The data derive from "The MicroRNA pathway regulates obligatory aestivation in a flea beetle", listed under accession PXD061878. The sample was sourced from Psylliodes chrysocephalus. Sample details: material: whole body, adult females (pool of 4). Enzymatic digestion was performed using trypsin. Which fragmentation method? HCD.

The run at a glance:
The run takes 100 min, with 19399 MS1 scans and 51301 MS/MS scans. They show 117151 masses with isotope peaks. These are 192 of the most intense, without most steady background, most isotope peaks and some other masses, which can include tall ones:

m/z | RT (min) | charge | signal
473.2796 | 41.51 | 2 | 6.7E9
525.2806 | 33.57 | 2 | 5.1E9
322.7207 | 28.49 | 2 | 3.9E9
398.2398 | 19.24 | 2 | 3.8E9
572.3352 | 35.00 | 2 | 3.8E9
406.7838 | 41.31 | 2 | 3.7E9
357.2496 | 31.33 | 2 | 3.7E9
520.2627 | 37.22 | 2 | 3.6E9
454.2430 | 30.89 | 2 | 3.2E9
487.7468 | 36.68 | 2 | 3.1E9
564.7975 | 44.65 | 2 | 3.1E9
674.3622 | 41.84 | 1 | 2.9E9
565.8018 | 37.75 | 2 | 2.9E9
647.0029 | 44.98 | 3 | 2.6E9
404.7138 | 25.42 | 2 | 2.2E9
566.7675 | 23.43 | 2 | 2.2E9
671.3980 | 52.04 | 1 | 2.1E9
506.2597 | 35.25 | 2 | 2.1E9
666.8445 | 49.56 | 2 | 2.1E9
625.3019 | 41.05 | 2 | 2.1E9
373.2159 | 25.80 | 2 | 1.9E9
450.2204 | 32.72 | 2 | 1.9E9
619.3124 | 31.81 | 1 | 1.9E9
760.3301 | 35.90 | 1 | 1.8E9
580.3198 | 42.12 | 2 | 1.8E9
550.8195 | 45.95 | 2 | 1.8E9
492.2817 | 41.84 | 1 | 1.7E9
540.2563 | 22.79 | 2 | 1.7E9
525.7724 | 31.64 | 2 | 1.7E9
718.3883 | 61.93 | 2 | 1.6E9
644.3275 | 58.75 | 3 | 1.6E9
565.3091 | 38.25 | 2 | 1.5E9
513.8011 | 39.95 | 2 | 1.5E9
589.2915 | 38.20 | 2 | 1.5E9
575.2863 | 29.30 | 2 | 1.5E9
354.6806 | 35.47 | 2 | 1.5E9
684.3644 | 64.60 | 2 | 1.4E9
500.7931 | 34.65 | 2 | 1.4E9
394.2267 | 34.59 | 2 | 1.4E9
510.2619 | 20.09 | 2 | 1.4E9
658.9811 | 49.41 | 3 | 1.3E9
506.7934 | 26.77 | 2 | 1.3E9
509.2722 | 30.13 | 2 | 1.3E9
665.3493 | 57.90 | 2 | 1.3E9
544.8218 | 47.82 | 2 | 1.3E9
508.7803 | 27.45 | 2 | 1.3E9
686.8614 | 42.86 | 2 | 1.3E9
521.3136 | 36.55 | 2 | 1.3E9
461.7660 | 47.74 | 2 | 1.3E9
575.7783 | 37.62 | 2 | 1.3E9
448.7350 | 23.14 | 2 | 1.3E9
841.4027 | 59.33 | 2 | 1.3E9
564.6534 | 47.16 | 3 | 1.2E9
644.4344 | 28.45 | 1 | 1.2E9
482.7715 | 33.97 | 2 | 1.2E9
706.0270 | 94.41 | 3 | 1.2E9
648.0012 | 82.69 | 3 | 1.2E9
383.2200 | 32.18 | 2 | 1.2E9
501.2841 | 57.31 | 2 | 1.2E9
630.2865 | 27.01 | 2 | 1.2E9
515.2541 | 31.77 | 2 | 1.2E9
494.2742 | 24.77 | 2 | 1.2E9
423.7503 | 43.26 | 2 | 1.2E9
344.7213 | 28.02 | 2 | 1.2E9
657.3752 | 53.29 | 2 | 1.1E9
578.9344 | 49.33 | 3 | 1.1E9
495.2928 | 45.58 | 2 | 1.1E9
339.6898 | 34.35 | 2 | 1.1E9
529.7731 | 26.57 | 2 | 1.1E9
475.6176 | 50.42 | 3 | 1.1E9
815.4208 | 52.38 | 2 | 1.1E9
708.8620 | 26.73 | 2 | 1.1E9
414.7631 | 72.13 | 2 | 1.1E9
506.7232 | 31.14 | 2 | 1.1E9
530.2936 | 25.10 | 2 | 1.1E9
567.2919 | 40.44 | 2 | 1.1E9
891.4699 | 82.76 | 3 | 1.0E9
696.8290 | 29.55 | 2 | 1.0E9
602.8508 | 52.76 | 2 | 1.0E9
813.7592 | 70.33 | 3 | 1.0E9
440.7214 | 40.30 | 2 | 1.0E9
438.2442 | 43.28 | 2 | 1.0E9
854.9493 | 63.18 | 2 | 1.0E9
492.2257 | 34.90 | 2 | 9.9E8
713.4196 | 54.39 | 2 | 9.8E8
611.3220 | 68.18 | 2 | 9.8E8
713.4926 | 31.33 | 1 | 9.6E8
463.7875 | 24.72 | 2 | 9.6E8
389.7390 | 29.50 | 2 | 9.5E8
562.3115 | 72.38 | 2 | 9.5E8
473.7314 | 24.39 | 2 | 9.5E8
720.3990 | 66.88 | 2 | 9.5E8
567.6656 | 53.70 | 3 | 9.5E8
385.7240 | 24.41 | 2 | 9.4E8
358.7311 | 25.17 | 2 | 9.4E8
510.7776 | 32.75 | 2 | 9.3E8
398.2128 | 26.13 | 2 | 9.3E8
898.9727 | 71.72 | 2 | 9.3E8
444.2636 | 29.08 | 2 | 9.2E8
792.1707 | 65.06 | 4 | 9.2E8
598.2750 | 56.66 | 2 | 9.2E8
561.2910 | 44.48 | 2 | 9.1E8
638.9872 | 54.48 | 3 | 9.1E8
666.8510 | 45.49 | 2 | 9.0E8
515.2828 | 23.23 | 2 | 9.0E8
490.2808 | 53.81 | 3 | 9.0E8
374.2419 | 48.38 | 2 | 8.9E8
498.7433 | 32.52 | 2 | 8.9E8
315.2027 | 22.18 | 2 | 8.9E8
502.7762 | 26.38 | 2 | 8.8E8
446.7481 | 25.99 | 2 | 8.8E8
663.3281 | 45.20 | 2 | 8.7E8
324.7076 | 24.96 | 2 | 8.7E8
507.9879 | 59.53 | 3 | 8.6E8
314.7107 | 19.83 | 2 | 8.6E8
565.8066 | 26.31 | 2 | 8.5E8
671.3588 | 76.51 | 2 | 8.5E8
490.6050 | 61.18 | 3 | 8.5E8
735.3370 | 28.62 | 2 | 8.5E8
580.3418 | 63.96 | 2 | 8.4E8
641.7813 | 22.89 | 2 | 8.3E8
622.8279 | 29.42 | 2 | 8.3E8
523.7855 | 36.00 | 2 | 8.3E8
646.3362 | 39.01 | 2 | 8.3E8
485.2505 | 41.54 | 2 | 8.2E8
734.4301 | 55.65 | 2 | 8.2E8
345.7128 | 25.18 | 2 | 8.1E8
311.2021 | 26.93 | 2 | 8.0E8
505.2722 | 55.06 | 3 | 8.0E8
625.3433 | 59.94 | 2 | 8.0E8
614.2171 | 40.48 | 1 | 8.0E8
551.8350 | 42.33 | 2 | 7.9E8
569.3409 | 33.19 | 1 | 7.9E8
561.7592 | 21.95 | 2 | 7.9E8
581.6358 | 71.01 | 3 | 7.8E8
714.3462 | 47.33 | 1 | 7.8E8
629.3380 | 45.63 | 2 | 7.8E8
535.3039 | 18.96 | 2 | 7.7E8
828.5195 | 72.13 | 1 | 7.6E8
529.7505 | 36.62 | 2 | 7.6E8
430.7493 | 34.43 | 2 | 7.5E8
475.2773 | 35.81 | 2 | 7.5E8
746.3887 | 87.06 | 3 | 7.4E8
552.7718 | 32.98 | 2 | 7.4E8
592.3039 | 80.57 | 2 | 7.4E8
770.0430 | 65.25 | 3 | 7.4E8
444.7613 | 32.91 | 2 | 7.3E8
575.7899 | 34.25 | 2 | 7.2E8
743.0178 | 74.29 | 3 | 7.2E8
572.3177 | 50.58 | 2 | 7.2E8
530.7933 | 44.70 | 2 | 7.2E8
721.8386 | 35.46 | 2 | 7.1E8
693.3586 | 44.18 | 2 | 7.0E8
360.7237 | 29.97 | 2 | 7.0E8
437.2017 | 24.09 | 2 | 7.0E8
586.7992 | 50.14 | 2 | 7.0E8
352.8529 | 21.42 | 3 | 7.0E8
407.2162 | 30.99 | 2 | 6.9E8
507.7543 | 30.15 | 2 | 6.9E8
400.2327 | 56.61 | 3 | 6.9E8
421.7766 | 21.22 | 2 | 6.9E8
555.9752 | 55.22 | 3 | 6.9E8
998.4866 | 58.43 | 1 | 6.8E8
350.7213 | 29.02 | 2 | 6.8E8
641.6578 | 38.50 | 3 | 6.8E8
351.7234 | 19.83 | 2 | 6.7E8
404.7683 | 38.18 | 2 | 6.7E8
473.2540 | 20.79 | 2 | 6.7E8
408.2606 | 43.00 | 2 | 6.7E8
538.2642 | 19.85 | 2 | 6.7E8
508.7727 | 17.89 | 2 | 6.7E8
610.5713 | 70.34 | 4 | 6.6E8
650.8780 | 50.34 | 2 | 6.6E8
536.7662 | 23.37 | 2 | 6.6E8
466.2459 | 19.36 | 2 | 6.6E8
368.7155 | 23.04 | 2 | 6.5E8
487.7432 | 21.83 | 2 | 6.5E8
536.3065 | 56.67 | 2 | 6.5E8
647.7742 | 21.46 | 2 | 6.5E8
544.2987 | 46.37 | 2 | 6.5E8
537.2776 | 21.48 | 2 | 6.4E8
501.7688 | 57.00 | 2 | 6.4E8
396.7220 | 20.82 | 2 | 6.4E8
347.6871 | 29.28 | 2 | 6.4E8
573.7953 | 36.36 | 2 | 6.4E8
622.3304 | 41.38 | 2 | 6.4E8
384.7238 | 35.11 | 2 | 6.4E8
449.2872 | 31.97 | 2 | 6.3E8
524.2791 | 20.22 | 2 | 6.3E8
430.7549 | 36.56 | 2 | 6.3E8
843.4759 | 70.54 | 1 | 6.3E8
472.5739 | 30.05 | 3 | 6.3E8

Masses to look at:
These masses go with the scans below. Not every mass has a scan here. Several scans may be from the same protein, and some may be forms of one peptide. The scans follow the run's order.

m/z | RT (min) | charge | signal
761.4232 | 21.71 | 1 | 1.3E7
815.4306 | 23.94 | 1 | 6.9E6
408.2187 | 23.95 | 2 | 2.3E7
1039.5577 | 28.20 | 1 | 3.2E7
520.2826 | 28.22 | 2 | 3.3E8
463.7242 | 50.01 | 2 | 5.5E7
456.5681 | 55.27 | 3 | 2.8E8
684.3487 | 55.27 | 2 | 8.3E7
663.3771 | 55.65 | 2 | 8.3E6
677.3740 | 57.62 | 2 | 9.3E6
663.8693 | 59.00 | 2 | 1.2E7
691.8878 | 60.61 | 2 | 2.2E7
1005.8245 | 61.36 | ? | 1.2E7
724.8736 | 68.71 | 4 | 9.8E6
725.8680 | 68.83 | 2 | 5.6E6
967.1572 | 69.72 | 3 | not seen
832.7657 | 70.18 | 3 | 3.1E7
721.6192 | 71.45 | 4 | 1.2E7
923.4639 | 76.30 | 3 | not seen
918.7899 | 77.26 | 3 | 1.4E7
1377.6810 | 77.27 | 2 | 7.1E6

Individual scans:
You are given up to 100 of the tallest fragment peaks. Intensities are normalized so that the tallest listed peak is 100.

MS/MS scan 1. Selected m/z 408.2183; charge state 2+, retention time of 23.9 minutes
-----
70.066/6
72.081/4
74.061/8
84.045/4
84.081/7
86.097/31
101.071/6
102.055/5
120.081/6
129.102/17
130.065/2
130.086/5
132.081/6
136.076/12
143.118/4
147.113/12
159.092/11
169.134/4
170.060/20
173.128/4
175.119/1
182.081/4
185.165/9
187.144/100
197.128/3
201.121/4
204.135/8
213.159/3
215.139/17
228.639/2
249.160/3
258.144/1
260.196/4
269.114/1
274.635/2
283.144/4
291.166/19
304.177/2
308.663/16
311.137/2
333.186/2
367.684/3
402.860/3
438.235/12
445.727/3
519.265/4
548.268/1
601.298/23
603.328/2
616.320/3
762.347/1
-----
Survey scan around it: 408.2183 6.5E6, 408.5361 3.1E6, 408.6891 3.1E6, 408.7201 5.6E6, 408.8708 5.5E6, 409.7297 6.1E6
Peptide call: TLYFSGK
Reliability: confident, 99%
Fragment annotation: 74.061 is a1, 84.081 is immonium K-NH3, 86.097 is immonium L/I, 120.081 is immonium F, 129.102 is y1-H2O, 130.086 is y1-NH3, 136.076 is immonium Y, 147.113 is y1, 187.144 is a2, 197.128 is b2-H2O, 204.135 is y2, 215.139 is b2, 283.144 is int YF-CO, 291.166 is y3, 311.137 is int YF, 438.235 is y4, 601.298 is y5

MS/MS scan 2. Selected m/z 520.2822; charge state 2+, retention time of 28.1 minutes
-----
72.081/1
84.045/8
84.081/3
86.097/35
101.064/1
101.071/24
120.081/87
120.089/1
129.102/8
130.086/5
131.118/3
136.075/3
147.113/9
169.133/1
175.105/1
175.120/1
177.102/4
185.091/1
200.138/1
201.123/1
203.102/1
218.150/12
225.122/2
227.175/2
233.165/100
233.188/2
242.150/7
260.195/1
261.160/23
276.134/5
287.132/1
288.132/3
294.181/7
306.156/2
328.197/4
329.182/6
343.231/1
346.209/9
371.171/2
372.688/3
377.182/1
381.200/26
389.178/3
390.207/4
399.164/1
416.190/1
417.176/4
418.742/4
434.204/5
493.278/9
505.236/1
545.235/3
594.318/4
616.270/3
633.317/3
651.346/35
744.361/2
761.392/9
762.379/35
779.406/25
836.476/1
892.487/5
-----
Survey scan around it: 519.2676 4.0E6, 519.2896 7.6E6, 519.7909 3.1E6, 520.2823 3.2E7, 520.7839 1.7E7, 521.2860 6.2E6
Peptide call: FLQGTFQAK
Reliability: confident, 99%
Fragment annotation: 84.045 is immonium Q-NH3, 84.081 is immonium K-NH3, 86.097 is immonium L/I, 101.071 is immonium Q, 120.081 is immonium F, 129.102 is y1-H2O, 130.086 is y1-NH3, 147.113 is y1, 200.138 is y2-H2O, 201.123 is y2-NH3, 218.150 is y2, 233.165 is a2, 242.150 is int LQ, 261.160 is b2, 276.134 is int FQ, 328.197 is y3-H2O, 329.182 is y3-NH3, 346.209 is y3, 377.182 is int TFQ, 381.200 is y7-H2O²⁺, 390.207 is y7²⁺, 434.204 is int QGTF, 493.278 is y4, 594.318 is y5, 651.346 is y6, 761.392 is y7-H2O, 762.379 is y7-NH3, 779.406 is y7, 892.487 is y8

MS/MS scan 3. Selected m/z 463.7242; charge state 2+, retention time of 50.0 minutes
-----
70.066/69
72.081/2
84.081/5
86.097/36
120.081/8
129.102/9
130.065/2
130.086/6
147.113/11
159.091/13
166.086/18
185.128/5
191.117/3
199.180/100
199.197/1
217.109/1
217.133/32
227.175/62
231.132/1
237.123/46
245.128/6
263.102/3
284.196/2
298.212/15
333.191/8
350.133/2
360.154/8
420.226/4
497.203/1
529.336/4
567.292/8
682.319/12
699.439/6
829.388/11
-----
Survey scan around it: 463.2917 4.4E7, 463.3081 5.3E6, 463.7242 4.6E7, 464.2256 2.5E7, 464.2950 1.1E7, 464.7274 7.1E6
Peptide call: PFDFSWK
Reliability: confident, 99%
Fragment annotation: 70.066 is immonium P, 84.081 is immonium K-NH3, 120.081 is immonium F, 129.102 is y1-H2O, 130.086 is y1-NH3, 147.113 is y1, 159.091 is immonium W, 217.133 is a2, 245.128 is b2, 333.191 is y2, 350.133 is int DFS, 360.154 is b3, 420.226 is y3, 497.203 is int FDFS, 567.292 is y4, 682.319 is y5, 829.388 is y6

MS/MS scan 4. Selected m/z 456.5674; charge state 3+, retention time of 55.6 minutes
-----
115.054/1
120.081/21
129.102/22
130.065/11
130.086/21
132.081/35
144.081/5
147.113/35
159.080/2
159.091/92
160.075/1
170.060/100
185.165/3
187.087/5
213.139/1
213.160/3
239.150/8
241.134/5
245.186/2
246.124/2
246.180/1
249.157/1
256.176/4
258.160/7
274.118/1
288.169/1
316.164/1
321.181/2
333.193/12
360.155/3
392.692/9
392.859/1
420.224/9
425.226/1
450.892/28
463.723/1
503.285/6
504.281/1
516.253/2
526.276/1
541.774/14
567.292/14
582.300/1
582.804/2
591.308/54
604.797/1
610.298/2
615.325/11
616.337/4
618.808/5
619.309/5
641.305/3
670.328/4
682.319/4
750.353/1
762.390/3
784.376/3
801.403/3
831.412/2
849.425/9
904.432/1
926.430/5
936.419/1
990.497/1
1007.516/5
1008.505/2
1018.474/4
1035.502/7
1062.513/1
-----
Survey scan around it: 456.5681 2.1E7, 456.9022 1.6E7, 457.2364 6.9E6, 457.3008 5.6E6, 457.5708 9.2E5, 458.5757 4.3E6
Against scan 3, the neutral mass is about 441.25 Da heavier. Shared peaks include that scan's y1, y2, y3, y4 and y5. Shifted by that mass: scan 3's b3 to 801.403 (b6 here).
Peptide call: WVRPFDFSWK
Reliability: confident, 99%
Fragment annotation: 120.081 is immonium F, 129.102 is y1-H2O, 130.086 is y1-NH3, 147.113 is y1, 159.091 is immonium W, 246.124 is int SW-CO, 256.176 is int VR, 258.160 is a2, 274.118 is int SW, 316.164 is y2-NH3, 333.193 is y2, 360.155 is int PFD, 392.692 is b6-NH3²⁺, 420.224 is y3, 425.226 is b3-NH3, 450.892 is p-NH3³⁺, 463.723 is y7²⁺, 516.253 is int RPFD, 541.774 is y8²⁺, 567.292 is y4, 582.300 is y9-H2O²⁺, 582.804 is y9-H2O²⁺ iso1, 591.308 is y9²⁺, 682.319 is y5, 784.376 is b6-NH3, 801.403 is b6, 1018.474 is b8-NH3, 1035.502 is b8

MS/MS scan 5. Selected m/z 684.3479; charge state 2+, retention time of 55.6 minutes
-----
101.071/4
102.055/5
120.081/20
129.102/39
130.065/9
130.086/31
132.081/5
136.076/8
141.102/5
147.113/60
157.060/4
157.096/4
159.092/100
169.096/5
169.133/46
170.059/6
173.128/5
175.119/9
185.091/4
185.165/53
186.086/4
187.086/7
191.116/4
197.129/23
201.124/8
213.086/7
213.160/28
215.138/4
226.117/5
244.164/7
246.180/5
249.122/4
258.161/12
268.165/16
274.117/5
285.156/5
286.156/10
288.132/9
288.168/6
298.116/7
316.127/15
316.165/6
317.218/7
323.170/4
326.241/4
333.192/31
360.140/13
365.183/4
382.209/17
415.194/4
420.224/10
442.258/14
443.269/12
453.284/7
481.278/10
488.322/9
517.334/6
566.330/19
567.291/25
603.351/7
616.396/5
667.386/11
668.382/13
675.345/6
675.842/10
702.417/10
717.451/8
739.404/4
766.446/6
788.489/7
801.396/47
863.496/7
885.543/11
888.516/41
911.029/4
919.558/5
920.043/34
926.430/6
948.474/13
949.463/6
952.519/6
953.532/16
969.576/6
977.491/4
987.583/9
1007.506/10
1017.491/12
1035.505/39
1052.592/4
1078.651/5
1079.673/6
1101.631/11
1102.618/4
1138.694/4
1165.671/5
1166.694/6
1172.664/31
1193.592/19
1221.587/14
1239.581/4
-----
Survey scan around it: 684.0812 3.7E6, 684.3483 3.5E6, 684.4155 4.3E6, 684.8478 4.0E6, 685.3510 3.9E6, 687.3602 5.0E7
The same neutral mass as scan 4, at another charge and at about the same time. The peaks in common include that scan's b6, b8, y1, y2, y3 and y4.
Peptide call: WVRPFDFSWK
Reliability: confident, 99%
Fragment annotation: 120.081 is immonium F, 129.102 is y1-H2O, 130.086 is y1-NH3, 147.113 is y1, 159.092 is immonium W, 258.161 is a2, 286.156 is b2, 316.165 is y2-NH3, 333.192 is y2, 415.194 is y6²⁺, 420.224 is y3, 442.258 is b3, 567.291 is y4, 675.345 is p-H2O²⁺, 675.842 is p-NH3²⁺, 801.396 is b6, 926.430 is y7, 948.474 is b7, 1007.506 is a8, 1017.491 is b8-H2O, 1035.505 is b8, 1193.592 is a9, 1221.587 is b9

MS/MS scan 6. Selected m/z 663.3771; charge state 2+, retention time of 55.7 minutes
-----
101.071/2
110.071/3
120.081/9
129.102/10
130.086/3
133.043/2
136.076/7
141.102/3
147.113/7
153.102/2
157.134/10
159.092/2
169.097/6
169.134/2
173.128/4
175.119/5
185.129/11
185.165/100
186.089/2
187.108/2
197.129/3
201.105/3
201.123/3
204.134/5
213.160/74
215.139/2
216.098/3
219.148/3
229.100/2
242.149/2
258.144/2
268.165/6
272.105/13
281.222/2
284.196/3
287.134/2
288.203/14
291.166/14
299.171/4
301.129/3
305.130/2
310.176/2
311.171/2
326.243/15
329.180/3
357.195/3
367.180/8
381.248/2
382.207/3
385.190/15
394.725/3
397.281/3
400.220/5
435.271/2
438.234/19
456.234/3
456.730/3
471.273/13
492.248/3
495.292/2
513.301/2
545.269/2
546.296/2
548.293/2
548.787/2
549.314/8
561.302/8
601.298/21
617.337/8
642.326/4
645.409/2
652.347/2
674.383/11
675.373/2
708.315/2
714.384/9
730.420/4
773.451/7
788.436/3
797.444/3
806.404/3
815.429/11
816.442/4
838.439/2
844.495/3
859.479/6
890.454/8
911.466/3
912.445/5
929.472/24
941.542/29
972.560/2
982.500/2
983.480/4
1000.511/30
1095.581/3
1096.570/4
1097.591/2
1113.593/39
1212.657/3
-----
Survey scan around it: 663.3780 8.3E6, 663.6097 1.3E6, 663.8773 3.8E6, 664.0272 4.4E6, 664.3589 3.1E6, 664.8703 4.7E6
Relative to scan 1, this peptide measures about 510.32 Da heavier. Recurring here: scan 1's y1, y2, y3, y4 and y5.
Peptide call: LVLANTLYFSGK
Reliability: confident, 99%
Fragment annotation: 120.081 is immonium F, 129.102 is y1-H2O, 130.086 is y1-NH3, 136.076 is immonium Y, 147.113 is y1, 157.134 is int LA-CO, 185.129 is int LA, 185.165 is a2, 186.089 is int AN, 187.108 is y2-NH3, 197.129 is int TL-H2O, 204.134 is y2, 213.160 is b2, 215.139 is int TL, 216.098 is int NT, 284.196 is int VLA, 287.134 is int ANT, 291.166 is y3, 299.171 is int LAN, 311.171 is int NTL-H2O, 326.243 is b3, 329.180 is int NTL, 397.281 is b4, 400.220 is int LANT, 438.234 is y4, 456.234 is y8-H2O²⁺, 456.730 is y8-NH3²⁺, 492.248 is y9-NH3²⁺, 548.293 is y10-H2O²⁺, 548.787 is y10-NH3²⁺, 601.298 is y5, 714.384 is y6, 815.429 is y7, 911.466 is y8-H2O, 912.445 is y8-NH3, 929.472 is y8, 982.500 is y9-H2O, 983.480 is y9-NH3, 1000.511 is y9, 1095.581 is y10-H2O, 1096.570 is y10-NH3, 1113.593 is y10, 1212.657 is y11

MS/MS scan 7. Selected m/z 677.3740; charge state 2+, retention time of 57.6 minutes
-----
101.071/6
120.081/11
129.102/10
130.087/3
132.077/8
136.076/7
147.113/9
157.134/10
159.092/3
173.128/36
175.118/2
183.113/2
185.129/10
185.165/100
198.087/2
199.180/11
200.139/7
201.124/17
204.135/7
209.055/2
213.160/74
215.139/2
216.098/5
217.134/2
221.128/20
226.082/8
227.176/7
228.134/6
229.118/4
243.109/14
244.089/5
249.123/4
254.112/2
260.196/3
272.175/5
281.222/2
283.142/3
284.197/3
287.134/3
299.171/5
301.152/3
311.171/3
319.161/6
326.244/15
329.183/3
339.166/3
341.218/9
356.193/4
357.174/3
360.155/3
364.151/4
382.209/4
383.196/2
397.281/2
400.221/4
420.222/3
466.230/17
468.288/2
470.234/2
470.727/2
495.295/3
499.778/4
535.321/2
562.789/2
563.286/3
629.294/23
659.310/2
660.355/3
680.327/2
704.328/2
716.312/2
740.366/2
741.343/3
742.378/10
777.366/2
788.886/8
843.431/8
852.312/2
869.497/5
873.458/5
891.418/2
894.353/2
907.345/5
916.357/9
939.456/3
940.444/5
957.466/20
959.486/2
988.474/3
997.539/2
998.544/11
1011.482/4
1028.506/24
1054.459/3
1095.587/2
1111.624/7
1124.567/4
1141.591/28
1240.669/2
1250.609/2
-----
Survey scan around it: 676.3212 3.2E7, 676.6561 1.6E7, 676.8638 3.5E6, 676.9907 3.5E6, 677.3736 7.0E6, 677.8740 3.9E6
Relative to scan 6, this peptide measures about 27.99 Da heavier. The peaks in common include that scan's b2, b3, b4, y1 and y2. Shifted by that mass: scan 6's y3 to 319.161, y4 to 466.230, y5 to 629.294, y6 to 742.378, y7 to 843.431.
Peptide call: LVLANTLYFS(+27.99)GK
Reliability: fairly confident, 90%
Fragment annotation: 120.081 is immonium F, 129.102 is y1-H2O, 130.087 is y1-NH3, 136.076 is immonium Y, 147.113 is y1, 157.134 is int LA-CO, 185.129 is int LA, 185.165 is a2, 198.087 is int NT-H2O, 204.135 is y2, 213.160 is b2, 215.139 is int TL, 216.098 is int NT, 284.197 is int VLA, 287.134 is int ANT, 299.171 is int LAN, 301.152 is y3-H2O, 311.171 is int NTL-H2O, 319.161 is y3, 326.244 is b3, 329.183 is int NTL, 397.281 is b4, 400.221 is int LANT, 466.230 is y4, 470.234 is y8-H2O²⁺, 470.727 is y8-NH3²⁺, 562.789 is y10-NH3²⁺, 629.294 is y5, 742.378 is y6, 843.431 is y7, 939.456 is y8-H2O, 940.444 is y8-NH3, 957.466 is y8, 1011.482 is y9-NH3, 1028.506 is y9, 1124.567 is y10-NH3, 1141.591 is y10, 1240.669 is y11

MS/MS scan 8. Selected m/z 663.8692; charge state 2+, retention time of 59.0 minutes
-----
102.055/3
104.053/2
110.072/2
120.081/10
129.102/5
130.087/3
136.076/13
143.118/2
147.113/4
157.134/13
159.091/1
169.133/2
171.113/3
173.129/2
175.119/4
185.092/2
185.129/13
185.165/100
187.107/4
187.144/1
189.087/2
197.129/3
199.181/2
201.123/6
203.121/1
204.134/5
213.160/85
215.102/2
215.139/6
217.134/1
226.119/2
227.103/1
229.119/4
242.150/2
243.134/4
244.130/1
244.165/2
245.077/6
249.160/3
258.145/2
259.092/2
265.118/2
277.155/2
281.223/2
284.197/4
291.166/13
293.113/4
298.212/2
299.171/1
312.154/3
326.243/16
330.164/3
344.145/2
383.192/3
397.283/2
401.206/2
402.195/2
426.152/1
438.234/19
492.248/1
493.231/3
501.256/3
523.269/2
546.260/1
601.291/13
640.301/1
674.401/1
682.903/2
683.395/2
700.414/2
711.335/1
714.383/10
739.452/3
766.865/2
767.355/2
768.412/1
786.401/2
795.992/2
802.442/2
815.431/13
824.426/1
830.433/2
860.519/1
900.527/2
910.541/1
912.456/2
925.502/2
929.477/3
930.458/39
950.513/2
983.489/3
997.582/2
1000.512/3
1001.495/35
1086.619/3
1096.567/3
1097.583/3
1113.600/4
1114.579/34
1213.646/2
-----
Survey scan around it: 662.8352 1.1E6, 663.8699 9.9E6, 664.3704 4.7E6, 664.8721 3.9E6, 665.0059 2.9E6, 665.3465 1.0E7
Compared with scan 6, this peptide measures about 0.98 Da heavier. Shared peaks include that scan's b3, b4, y1, y2, y3, y4, y6 and y7. Shifted by that mass: scan 6's y8 to 930.458, y9 to 1001.495, y10 to 1114.579, y11 to 1213.646.
Peptide call: LVLAN(+0.98)TLYFSGK
Reliability: confident, 99%
Fragment annotation: 120.081 is immonium F, 129.102 is y1-H2O, 130.087 is y1-NH3, 136.076 is immonium Y, 147.113 is y1, 157.134 is int LA-CO, 185.129 is int LA, 185.165 is a2, 187.107 is y2-NH3, 187.144 is int TL-CO, 197.129 is int TL-H2O, 204.134 is y2, 213.160 is b2, 215.139 is int TL, 249.160 is int LY-CO, 277.155 is int LY, 284.197 is int VLA, 291.166 is y3, 312.154 is int N(+0.98)TL-H2O, 326.243 is b3, 330.164 is int N(+0.98)TL, 397.283 is b4, 401.206 is int LAN(+0.98)T, 438.234 is y4, 492.248 is y9-H2O²⁺, 493.231 is int N(+0.98)TLY, 501.256 is y9²⁺, 714.383 is y6, 815.431 is y7, 930.458 is y8, 983.489 is y9-H2O, 1001.495 is y9, 1096.567 is y10-H2O, 1114.579 is y10, 1213.646 is y11

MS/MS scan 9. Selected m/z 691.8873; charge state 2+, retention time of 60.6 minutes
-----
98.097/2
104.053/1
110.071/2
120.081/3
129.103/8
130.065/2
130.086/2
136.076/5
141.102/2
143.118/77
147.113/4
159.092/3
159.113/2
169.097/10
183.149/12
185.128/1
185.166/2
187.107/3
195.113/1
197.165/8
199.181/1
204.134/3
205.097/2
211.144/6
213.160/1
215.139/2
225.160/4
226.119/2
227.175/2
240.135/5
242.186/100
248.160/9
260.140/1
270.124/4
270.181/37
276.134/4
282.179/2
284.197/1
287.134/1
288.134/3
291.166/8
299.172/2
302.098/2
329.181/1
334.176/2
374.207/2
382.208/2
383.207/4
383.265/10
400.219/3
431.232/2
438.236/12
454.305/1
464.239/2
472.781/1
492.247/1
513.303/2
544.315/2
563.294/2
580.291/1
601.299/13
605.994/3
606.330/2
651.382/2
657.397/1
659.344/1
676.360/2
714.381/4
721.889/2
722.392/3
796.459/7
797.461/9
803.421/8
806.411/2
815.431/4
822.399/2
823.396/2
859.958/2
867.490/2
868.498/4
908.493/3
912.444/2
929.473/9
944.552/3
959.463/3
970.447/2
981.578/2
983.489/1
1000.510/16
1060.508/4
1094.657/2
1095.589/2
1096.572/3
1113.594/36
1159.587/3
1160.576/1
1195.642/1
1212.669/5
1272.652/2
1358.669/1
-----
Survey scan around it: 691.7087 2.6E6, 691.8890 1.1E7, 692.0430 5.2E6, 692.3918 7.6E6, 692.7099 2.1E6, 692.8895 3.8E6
Compared with scan 6, this peptide measures about 57.02 Da heavier. Recurring here: scan 6's y4, y5, y6, y7, y8, y9, y10 and y11. Moved by the same mass: that scan's b2 to 270.181, b3 to 383.265, b4 to 454.305.
Peptide call: (+57.02)-LVLANTLYFSGK
Reliability: leaning, 80%
Fragment annotation: 120.081 is immonium F, 129.103 is y1-H2O, 130.086 is y1-NH3, 136.076 is immonium Y, 143.118 is a1, 147.113 is y1, 185.128 is int LA, 185.166 is int VL-CO, 187.107 is y2-NH3, 204.134 is y2, 213.160 is int VL, 215.139 is int TL, 242.186 is a2, 270.181 is b2, 284.197 is int VLA, 287.134 is int ANT, 291.166 is y3, 299.172 is int LAN, 329.181 is int NTL, 383.265 is b3, 400.219 is int LANT, 438.236 is y4, 454.305 is b4, 492.247 is y9-NH3²⁺, 601.299 is y5, 651.382 is b6-H2O, 714.381 is y6, 815.431 is y7, 912.444 is y8-NH3, 929.473 is y8, 983.489 is y9-NH3, 1000.510 is y9, 1095.589 is y10-H2O, 1096.572 is y10-NH3, 1113.594 is y10, 1195.642 is y11-NH3, 1212.669 is y11

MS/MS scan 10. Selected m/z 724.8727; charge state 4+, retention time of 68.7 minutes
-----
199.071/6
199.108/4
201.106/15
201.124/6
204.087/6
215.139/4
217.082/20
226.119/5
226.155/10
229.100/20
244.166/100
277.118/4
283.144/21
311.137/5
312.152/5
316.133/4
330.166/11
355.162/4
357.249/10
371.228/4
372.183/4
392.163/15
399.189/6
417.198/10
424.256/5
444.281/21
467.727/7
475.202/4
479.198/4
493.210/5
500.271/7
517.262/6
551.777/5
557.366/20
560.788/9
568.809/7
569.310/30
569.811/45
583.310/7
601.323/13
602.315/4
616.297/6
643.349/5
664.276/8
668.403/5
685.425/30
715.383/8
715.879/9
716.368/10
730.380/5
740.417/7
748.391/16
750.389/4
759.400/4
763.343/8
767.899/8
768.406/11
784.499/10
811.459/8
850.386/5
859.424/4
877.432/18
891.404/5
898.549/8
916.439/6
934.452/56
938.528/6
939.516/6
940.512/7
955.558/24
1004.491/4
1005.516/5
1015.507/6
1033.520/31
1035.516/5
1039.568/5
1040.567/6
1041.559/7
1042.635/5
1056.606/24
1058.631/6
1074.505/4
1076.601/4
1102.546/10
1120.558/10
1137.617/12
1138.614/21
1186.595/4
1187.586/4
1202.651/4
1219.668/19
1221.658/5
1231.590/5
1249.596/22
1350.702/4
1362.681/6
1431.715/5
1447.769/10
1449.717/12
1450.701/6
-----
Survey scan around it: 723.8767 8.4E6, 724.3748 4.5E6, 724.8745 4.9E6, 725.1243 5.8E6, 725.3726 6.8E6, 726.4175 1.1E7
Peptide call: no confident match

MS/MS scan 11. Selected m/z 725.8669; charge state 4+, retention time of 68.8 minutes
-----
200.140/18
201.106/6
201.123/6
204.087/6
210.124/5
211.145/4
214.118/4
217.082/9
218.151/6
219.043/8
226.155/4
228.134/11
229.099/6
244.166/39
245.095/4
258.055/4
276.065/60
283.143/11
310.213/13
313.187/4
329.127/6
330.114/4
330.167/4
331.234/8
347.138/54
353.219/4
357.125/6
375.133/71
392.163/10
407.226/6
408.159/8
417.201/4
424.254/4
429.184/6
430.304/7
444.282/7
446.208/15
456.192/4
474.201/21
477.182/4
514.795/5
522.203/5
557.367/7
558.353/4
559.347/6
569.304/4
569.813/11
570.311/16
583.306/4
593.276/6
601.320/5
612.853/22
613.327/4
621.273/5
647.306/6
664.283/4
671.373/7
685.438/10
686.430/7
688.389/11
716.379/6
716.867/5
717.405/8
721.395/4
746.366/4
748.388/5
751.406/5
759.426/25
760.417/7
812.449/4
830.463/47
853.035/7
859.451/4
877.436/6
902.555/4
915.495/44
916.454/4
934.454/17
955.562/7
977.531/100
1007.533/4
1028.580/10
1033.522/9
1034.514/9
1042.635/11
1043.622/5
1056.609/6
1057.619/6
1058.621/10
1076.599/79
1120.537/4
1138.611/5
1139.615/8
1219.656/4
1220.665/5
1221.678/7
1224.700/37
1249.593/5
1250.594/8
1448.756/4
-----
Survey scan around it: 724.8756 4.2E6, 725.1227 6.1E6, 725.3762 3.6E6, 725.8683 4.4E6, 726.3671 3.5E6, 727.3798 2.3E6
Peptide call: KLEDTFEGVSELSPM(+15.99)YTGNVQISIPK at M+2
Reliability: tentative, 50%
Fragment annotation: 226.155 is y2-H2O, 244.166 is y2, 353.219 is b3-H2O, 444.282 is y4, 557.367 is y5, 569.304 is b5-H2O, 570.311 is b5-H2O iso1, 685.438 is y6, 955.562 is y9, 1056.609 is y10, 1057.619 is y10 iso1, 1058.621 is y10 iso2, 1219.656 is y11, 1220.665 is y11 iso1, 1221.678 is y11 iso2

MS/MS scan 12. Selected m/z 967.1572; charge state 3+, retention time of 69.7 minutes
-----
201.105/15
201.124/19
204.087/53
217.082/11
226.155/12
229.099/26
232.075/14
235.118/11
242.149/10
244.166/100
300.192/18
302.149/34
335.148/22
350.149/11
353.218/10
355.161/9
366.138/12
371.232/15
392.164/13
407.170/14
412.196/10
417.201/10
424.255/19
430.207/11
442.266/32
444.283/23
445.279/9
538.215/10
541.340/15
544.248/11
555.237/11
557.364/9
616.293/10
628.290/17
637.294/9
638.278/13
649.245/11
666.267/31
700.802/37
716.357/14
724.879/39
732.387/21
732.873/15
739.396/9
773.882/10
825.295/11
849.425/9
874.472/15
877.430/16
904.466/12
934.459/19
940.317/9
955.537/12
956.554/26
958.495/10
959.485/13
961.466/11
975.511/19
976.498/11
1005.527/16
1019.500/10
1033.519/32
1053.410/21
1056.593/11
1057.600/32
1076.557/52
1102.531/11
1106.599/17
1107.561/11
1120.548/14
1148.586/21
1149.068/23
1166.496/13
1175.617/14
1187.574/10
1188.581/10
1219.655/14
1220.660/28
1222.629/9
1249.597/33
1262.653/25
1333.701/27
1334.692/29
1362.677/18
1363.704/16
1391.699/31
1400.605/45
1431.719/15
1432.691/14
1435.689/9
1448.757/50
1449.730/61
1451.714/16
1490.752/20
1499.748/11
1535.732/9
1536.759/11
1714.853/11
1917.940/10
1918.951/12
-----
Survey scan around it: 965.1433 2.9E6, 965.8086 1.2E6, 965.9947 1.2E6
Peptide call: KLEDTFEGVSELSPM(+15.99)YTGNVQISIPK at M+1
Reliability: leaning, 80%
Other candidates: KLEDTFEGVSELSPM(+15.99)YTGN(+0.98)VQISIPK, doubtful, 5%
Fragment annotation (top candidate): 226.155 is y2-H2O, 235.118 is b4-NH3²⁺, 244.166 is y2, 353.218 is b3-H2O, 371.232 is b3, 444.283 is y4, 557.364 is y5, 716.357 is b6-H2O, 732.387 is y13²⁺, 1019.500 is b9, 1056.593 is y10, 1057.600 is y10 iso1, 1219.655 is y11, 1220.660 is y11 iso1, 1435.689 is b13, 1449.730 is p²⁺

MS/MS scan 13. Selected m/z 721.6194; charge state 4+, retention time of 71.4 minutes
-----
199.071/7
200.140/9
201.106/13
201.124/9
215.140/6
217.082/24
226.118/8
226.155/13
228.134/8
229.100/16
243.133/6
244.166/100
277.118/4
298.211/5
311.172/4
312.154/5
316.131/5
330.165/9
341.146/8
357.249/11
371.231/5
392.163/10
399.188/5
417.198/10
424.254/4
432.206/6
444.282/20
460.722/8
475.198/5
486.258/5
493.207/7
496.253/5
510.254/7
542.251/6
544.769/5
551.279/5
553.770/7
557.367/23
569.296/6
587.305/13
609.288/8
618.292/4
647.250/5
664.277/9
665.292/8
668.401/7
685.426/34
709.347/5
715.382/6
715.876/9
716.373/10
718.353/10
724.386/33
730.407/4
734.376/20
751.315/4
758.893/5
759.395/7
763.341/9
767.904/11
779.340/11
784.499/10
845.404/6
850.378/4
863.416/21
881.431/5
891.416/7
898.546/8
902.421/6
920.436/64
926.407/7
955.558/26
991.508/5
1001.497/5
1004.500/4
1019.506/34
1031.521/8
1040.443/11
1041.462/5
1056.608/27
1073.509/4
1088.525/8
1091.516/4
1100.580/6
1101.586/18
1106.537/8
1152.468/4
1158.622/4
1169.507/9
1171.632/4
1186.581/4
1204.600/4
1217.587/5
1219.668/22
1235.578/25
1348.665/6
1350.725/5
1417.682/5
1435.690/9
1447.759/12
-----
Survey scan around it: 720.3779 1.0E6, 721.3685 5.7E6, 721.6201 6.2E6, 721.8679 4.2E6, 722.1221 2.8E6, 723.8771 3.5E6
Peptide call: KLEDTFEGVSELSPMYTGNVQISIPK at M+1
Reliability: confident, 99%
Fragment annotation: 199.071 is int DT-H2O, 200.140 is int VQ-CO, 201.106 is int PM-CO, 201.124 is int LS, 215.140 is int LE-CO, 217.082 is int DT, 226.155 is y2-H2O, 228.134 is int VQ, 229.100 is int PM, 243.133 is int LE, 244.166 is y2, 277.118 is int FE, 312.154 is int SEL-H2O, 316.131 is int SPM, 330.165 is int SEL, 357.249 is y3, 371.231 is b3, 392.163 is int PMY, 417.198 is int SELS, 432.206 is b7²⁺, 444.282 is y4, 460.722 is b8²⁺, 486.258 is b4, 510.254 is b9²⁺, 544.769 is b10-H2O²⁺, 553.770 is b10²⁺, 557.367 is y5, 569.296 is b5-H2O, 587.305 is b5, 609.288 is b11-H2O²⁺, 618.292 is b11²⁺, 664.277 is int PMYTGN, 668.401 is y6-NH3, 685.426 is y6, 709.347 is b13-H2O²⁺, 715.382 is y13-H2O²⁺, 715.876 is y13-NH3²⁺, 716.373 is y13-NH3²⁺ iso1, 718.353 is b13²⁺, 724.386 is y13²⁺, 734.376 is b6, 758.893 is y14-H2O²⁺, 759.395 is y14-NH3²⁺, 767.904 is y14²⁺, 784.499 is y7, 845.404 is b7-H2O, 863.416 is b7, 898.546 is y8, 902.421 is b8-H2O, 920.436 is b8, 955.558 is y9, 991.508 is a9, 1001.497 is b9-H2O, 1019.506 is b9, 1041.462 is b19-NH3²⁺, 1056.608 is y10, 1088.525 is b10-H2O, 1106.537 is b10, 1219.668 is y11, 1235.578 is b11, 1348.665 is b12, 1350.725 is y12, 1417.682 is b13-H2O, 1435.690 is b13, 1447.759 is y13

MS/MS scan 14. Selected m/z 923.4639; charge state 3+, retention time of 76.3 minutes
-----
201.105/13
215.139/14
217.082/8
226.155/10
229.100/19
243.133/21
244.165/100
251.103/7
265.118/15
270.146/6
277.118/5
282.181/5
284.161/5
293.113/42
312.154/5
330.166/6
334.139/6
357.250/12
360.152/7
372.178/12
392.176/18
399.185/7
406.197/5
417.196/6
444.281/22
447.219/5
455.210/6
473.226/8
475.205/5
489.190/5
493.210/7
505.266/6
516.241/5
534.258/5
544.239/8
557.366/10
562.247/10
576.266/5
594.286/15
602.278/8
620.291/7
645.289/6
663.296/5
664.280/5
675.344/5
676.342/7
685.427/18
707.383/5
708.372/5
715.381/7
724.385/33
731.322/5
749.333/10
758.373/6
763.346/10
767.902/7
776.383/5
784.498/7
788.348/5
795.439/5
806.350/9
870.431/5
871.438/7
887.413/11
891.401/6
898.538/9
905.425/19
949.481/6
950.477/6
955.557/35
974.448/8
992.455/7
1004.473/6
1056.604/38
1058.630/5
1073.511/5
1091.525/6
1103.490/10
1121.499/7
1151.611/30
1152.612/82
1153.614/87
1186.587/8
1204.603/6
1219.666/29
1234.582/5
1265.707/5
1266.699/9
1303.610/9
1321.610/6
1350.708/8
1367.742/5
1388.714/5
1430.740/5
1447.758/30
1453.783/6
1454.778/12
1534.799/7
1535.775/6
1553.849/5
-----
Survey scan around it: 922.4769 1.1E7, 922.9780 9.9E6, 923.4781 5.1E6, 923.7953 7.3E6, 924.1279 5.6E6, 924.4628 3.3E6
Peptide call: not identified

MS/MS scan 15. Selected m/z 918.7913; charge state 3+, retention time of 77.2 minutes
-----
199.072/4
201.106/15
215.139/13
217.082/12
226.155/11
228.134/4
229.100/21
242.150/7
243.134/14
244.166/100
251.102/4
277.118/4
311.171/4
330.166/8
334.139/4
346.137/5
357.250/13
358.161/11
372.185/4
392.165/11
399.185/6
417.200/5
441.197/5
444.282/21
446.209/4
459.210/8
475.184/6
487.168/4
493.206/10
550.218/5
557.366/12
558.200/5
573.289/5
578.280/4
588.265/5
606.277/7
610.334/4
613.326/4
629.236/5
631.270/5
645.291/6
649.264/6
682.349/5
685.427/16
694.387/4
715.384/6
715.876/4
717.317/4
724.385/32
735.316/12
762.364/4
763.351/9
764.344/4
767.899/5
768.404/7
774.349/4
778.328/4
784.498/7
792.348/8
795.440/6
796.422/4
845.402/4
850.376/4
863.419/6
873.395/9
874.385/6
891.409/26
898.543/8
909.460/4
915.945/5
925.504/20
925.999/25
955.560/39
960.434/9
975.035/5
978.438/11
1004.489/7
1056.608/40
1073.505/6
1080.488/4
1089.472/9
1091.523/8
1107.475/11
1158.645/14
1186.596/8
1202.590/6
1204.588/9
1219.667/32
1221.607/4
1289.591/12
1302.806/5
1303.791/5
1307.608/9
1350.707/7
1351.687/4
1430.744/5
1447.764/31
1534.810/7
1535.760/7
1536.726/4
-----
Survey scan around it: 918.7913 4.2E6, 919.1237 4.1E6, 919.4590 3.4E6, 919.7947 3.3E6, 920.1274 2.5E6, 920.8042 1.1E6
Peptide call: LEDTFEGVSELSPMYTGNVQISIPK
Reliability: confident, 99%
Fragment annotation: 199.072 is int DT-H2O, 201.106 is int PM-CO, 215.139 is a2, 217.082 is int DT, 226.155 is y2-H2O, 228.134 is int VQ, 229.100 is int PM, 242.150 is int QI, 243.134 is b2, 244.166 is y2, 277.118 is int FE, 330.166 is a3, 334.139 is int FEG, 357.250 is y3, 358.161 is b3, 392.165 is int PMY, 417.200 is int SELS, 441.197 is b4-H2O, 444.282 is y4, 459.210 is b4, 557.366 is y5, 578.280 is a5, 588.265 is b5-H2O, 606.277 is b5, 610.334 is y11²⁺, 685.427 is y6, 715.384 is y13-H2O²⁺, 715.876 is y13-NH3²⁺, 717.317 is b6-H2O, 724.385 is y13²⁺, 735.316 is b6, 764.344 is a7, 767.899 is y14²⁺, 768.404 is y14²⁺ iso1, 784.498 is y7, 792.348 is b7, 863.419 is a8, 873.395 is b8-H2O, 891.409 is b8, 898.543 is y8, 955.560 is y9, 960.434 is b9-H2O, 978.438 is b9, 1056.608 is y10, 1089.472 is b10-H2O, 1107.475 is b10, 1219.667 is y11, 1289.591 is b12-H2O, 1307.608 is b12, 1350.707 is y12, 1430.744 is y13-NH3, 1447.764 is y13, 1534.810 is y14

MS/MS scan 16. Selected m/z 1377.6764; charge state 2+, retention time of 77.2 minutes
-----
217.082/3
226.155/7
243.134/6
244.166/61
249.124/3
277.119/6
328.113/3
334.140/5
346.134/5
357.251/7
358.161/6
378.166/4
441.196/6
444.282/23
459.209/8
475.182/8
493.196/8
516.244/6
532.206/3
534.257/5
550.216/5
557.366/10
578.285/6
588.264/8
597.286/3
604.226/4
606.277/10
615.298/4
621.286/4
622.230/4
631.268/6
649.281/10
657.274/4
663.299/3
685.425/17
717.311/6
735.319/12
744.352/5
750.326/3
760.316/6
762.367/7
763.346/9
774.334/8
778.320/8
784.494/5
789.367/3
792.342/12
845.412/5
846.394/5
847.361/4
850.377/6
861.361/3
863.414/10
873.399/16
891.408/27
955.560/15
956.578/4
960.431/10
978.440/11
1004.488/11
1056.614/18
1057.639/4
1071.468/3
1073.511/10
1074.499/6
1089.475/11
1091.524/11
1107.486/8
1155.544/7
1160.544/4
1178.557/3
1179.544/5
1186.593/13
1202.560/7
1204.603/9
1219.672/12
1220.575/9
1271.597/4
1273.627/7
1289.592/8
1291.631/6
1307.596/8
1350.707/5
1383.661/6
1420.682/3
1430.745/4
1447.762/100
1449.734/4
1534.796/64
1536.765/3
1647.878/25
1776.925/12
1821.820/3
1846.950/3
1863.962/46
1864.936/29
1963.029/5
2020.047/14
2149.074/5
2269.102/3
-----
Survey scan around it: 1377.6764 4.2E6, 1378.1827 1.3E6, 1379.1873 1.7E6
The same neutral mass as scan 15, in a different charge state and at about the same time. Shared peaks include that scan's y6, y7, y9, y10, y11, y12, y13 and y14.
Peptide call: LEDTFEGVSELSPMYTGNVQISIPK
Reliability: confident, 99%
Fragment annotation: 217.082 is int DT, 226.155 is y2-H2O, 243.134 is b2, 244.166 is y2, 249.124 is int TF, 277.119 is int FE, 334.140 is int FEG, 357.251 is y3, 358.161 is b3, 378.166 is int TFE, 441.196 is b4-H2O, 444.282 is y4, 459.209 is b4, 493.196 is int EDTF, 557.366 is y5, 578.285 is a5, 588.264 is b5-H2O, 606.277 is b5, 685.425 is y6, 717.311 is b6-H2O, 735.319 is b6, 774.334 is b7-H2O, 784.494 is y7, 792.342 is b7, 863.414 is a8, 873.399 is b8-H2O, 891.408 is b8, 955.560 is y9, 960.431 is b9-H2O, 978.440 is b9, 1056.614 is y10, 1089.475 is b10-H2O, 1107.486 is b10, 1202.560 is b11-H2O, 1219.672 is y11, 1220.575 is b11, 1289.592 is b12-H2O, 1307.596 is b12, 1350.707 is y12, 1430.745 is y13-NH3, 1447.762 is y13, 1534.796 is y14, 1647.878 is y15, 1776.925 is y16, 1863.962 is y17, 1963.029 is y18, 2020.047 is y19, 2149.074 is y20

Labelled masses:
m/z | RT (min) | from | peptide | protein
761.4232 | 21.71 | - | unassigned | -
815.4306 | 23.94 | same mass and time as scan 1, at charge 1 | TLYFSGK | Serpin domain-containing protein (A0A9P0CSX8)
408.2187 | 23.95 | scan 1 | TLYFSGK | Serpin domain-containing protein (A0A9P0CSX8)
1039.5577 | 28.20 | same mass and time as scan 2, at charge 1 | FLQGTFQAK | Serpin domain-containing protein (A0A9P0CSX8)
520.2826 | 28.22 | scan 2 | FLQGTFQAK | Serpin domain-containing protein (A0A9P0CSX8)
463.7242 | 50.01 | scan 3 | PFDFSWK | Serpin domain-containing protein (A0A9P0CSX8)
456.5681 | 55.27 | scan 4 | WVRPFDFSWK | Serpin domain-containing protein (A0A9P0CSX8)
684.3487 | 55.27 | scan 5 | WVRPFDFSWK | Serpin domain-containing protein (A0A9P0CSX8)
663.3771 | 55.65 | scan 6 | LVLANTLYFSGK | Serpin domain-containing protein (A0A9P0CSX8)
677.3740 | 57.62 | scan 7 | LVLANTLYFS(+27.99)GK | Serpin domain-containing protein (A0A9P0CSX8)
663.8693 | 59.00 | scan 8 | LVLAN(+0.98)TLYFSGK | Serpin domain-containing protein (A0A9P0CSX8)
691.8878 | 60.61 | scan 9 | (+57.02)-LVLANTLYFSGK (uncertain) | Serpin domain-containing protein (A0A9P0CSX8), if the peptide is right
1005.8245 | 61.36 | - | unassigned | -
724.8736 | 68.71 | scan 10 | unassigned | -
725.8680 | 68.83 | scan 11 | KLEDTFEGVSELSPM(+15.99)YTGNVQISIPK at M+2 (uncertain) | Serpin domain-containing protein (A0A9P0CSX8), if the peptide is right
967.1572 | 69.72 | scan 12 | KLEDTFEGVSELSPM(+15.99)YTGNVQISIPK at M+1 (uncertain) | Serpin domain-containing protein (A0A9P0CSX8)
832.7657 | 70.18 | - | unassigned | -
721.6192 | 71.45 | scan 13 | KLEDTFEGVSELSPMYTGNVQISIPK at M+1 | Serpin domain-containing protein (A0A9P0CSX8)
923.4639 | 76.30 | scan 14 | unassigned | -
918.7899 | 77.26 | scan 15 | LEDTFEGVSELSPMYTGNVQISIPK | Serpin domain-containing protein (A0A9P0CSX8)
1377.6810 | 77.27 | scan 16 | LEDTFEGVSELSPMYTGNVQISIPK | Serpin domain-containing protein (A0A9P0CSX8)

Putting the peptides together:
- Scans 1, 2, 3, 4, 5, 6, 7, 8, 12, 13, 15 and 16: 7 peptides of Serpin domain-containing protein (PSYICH_LOCUS5974, A0A9P0CSX8). These scans cover residues 181-202, 217-225 and 261-286 of its 389 residues. Scans 9 and 11 may belong here too.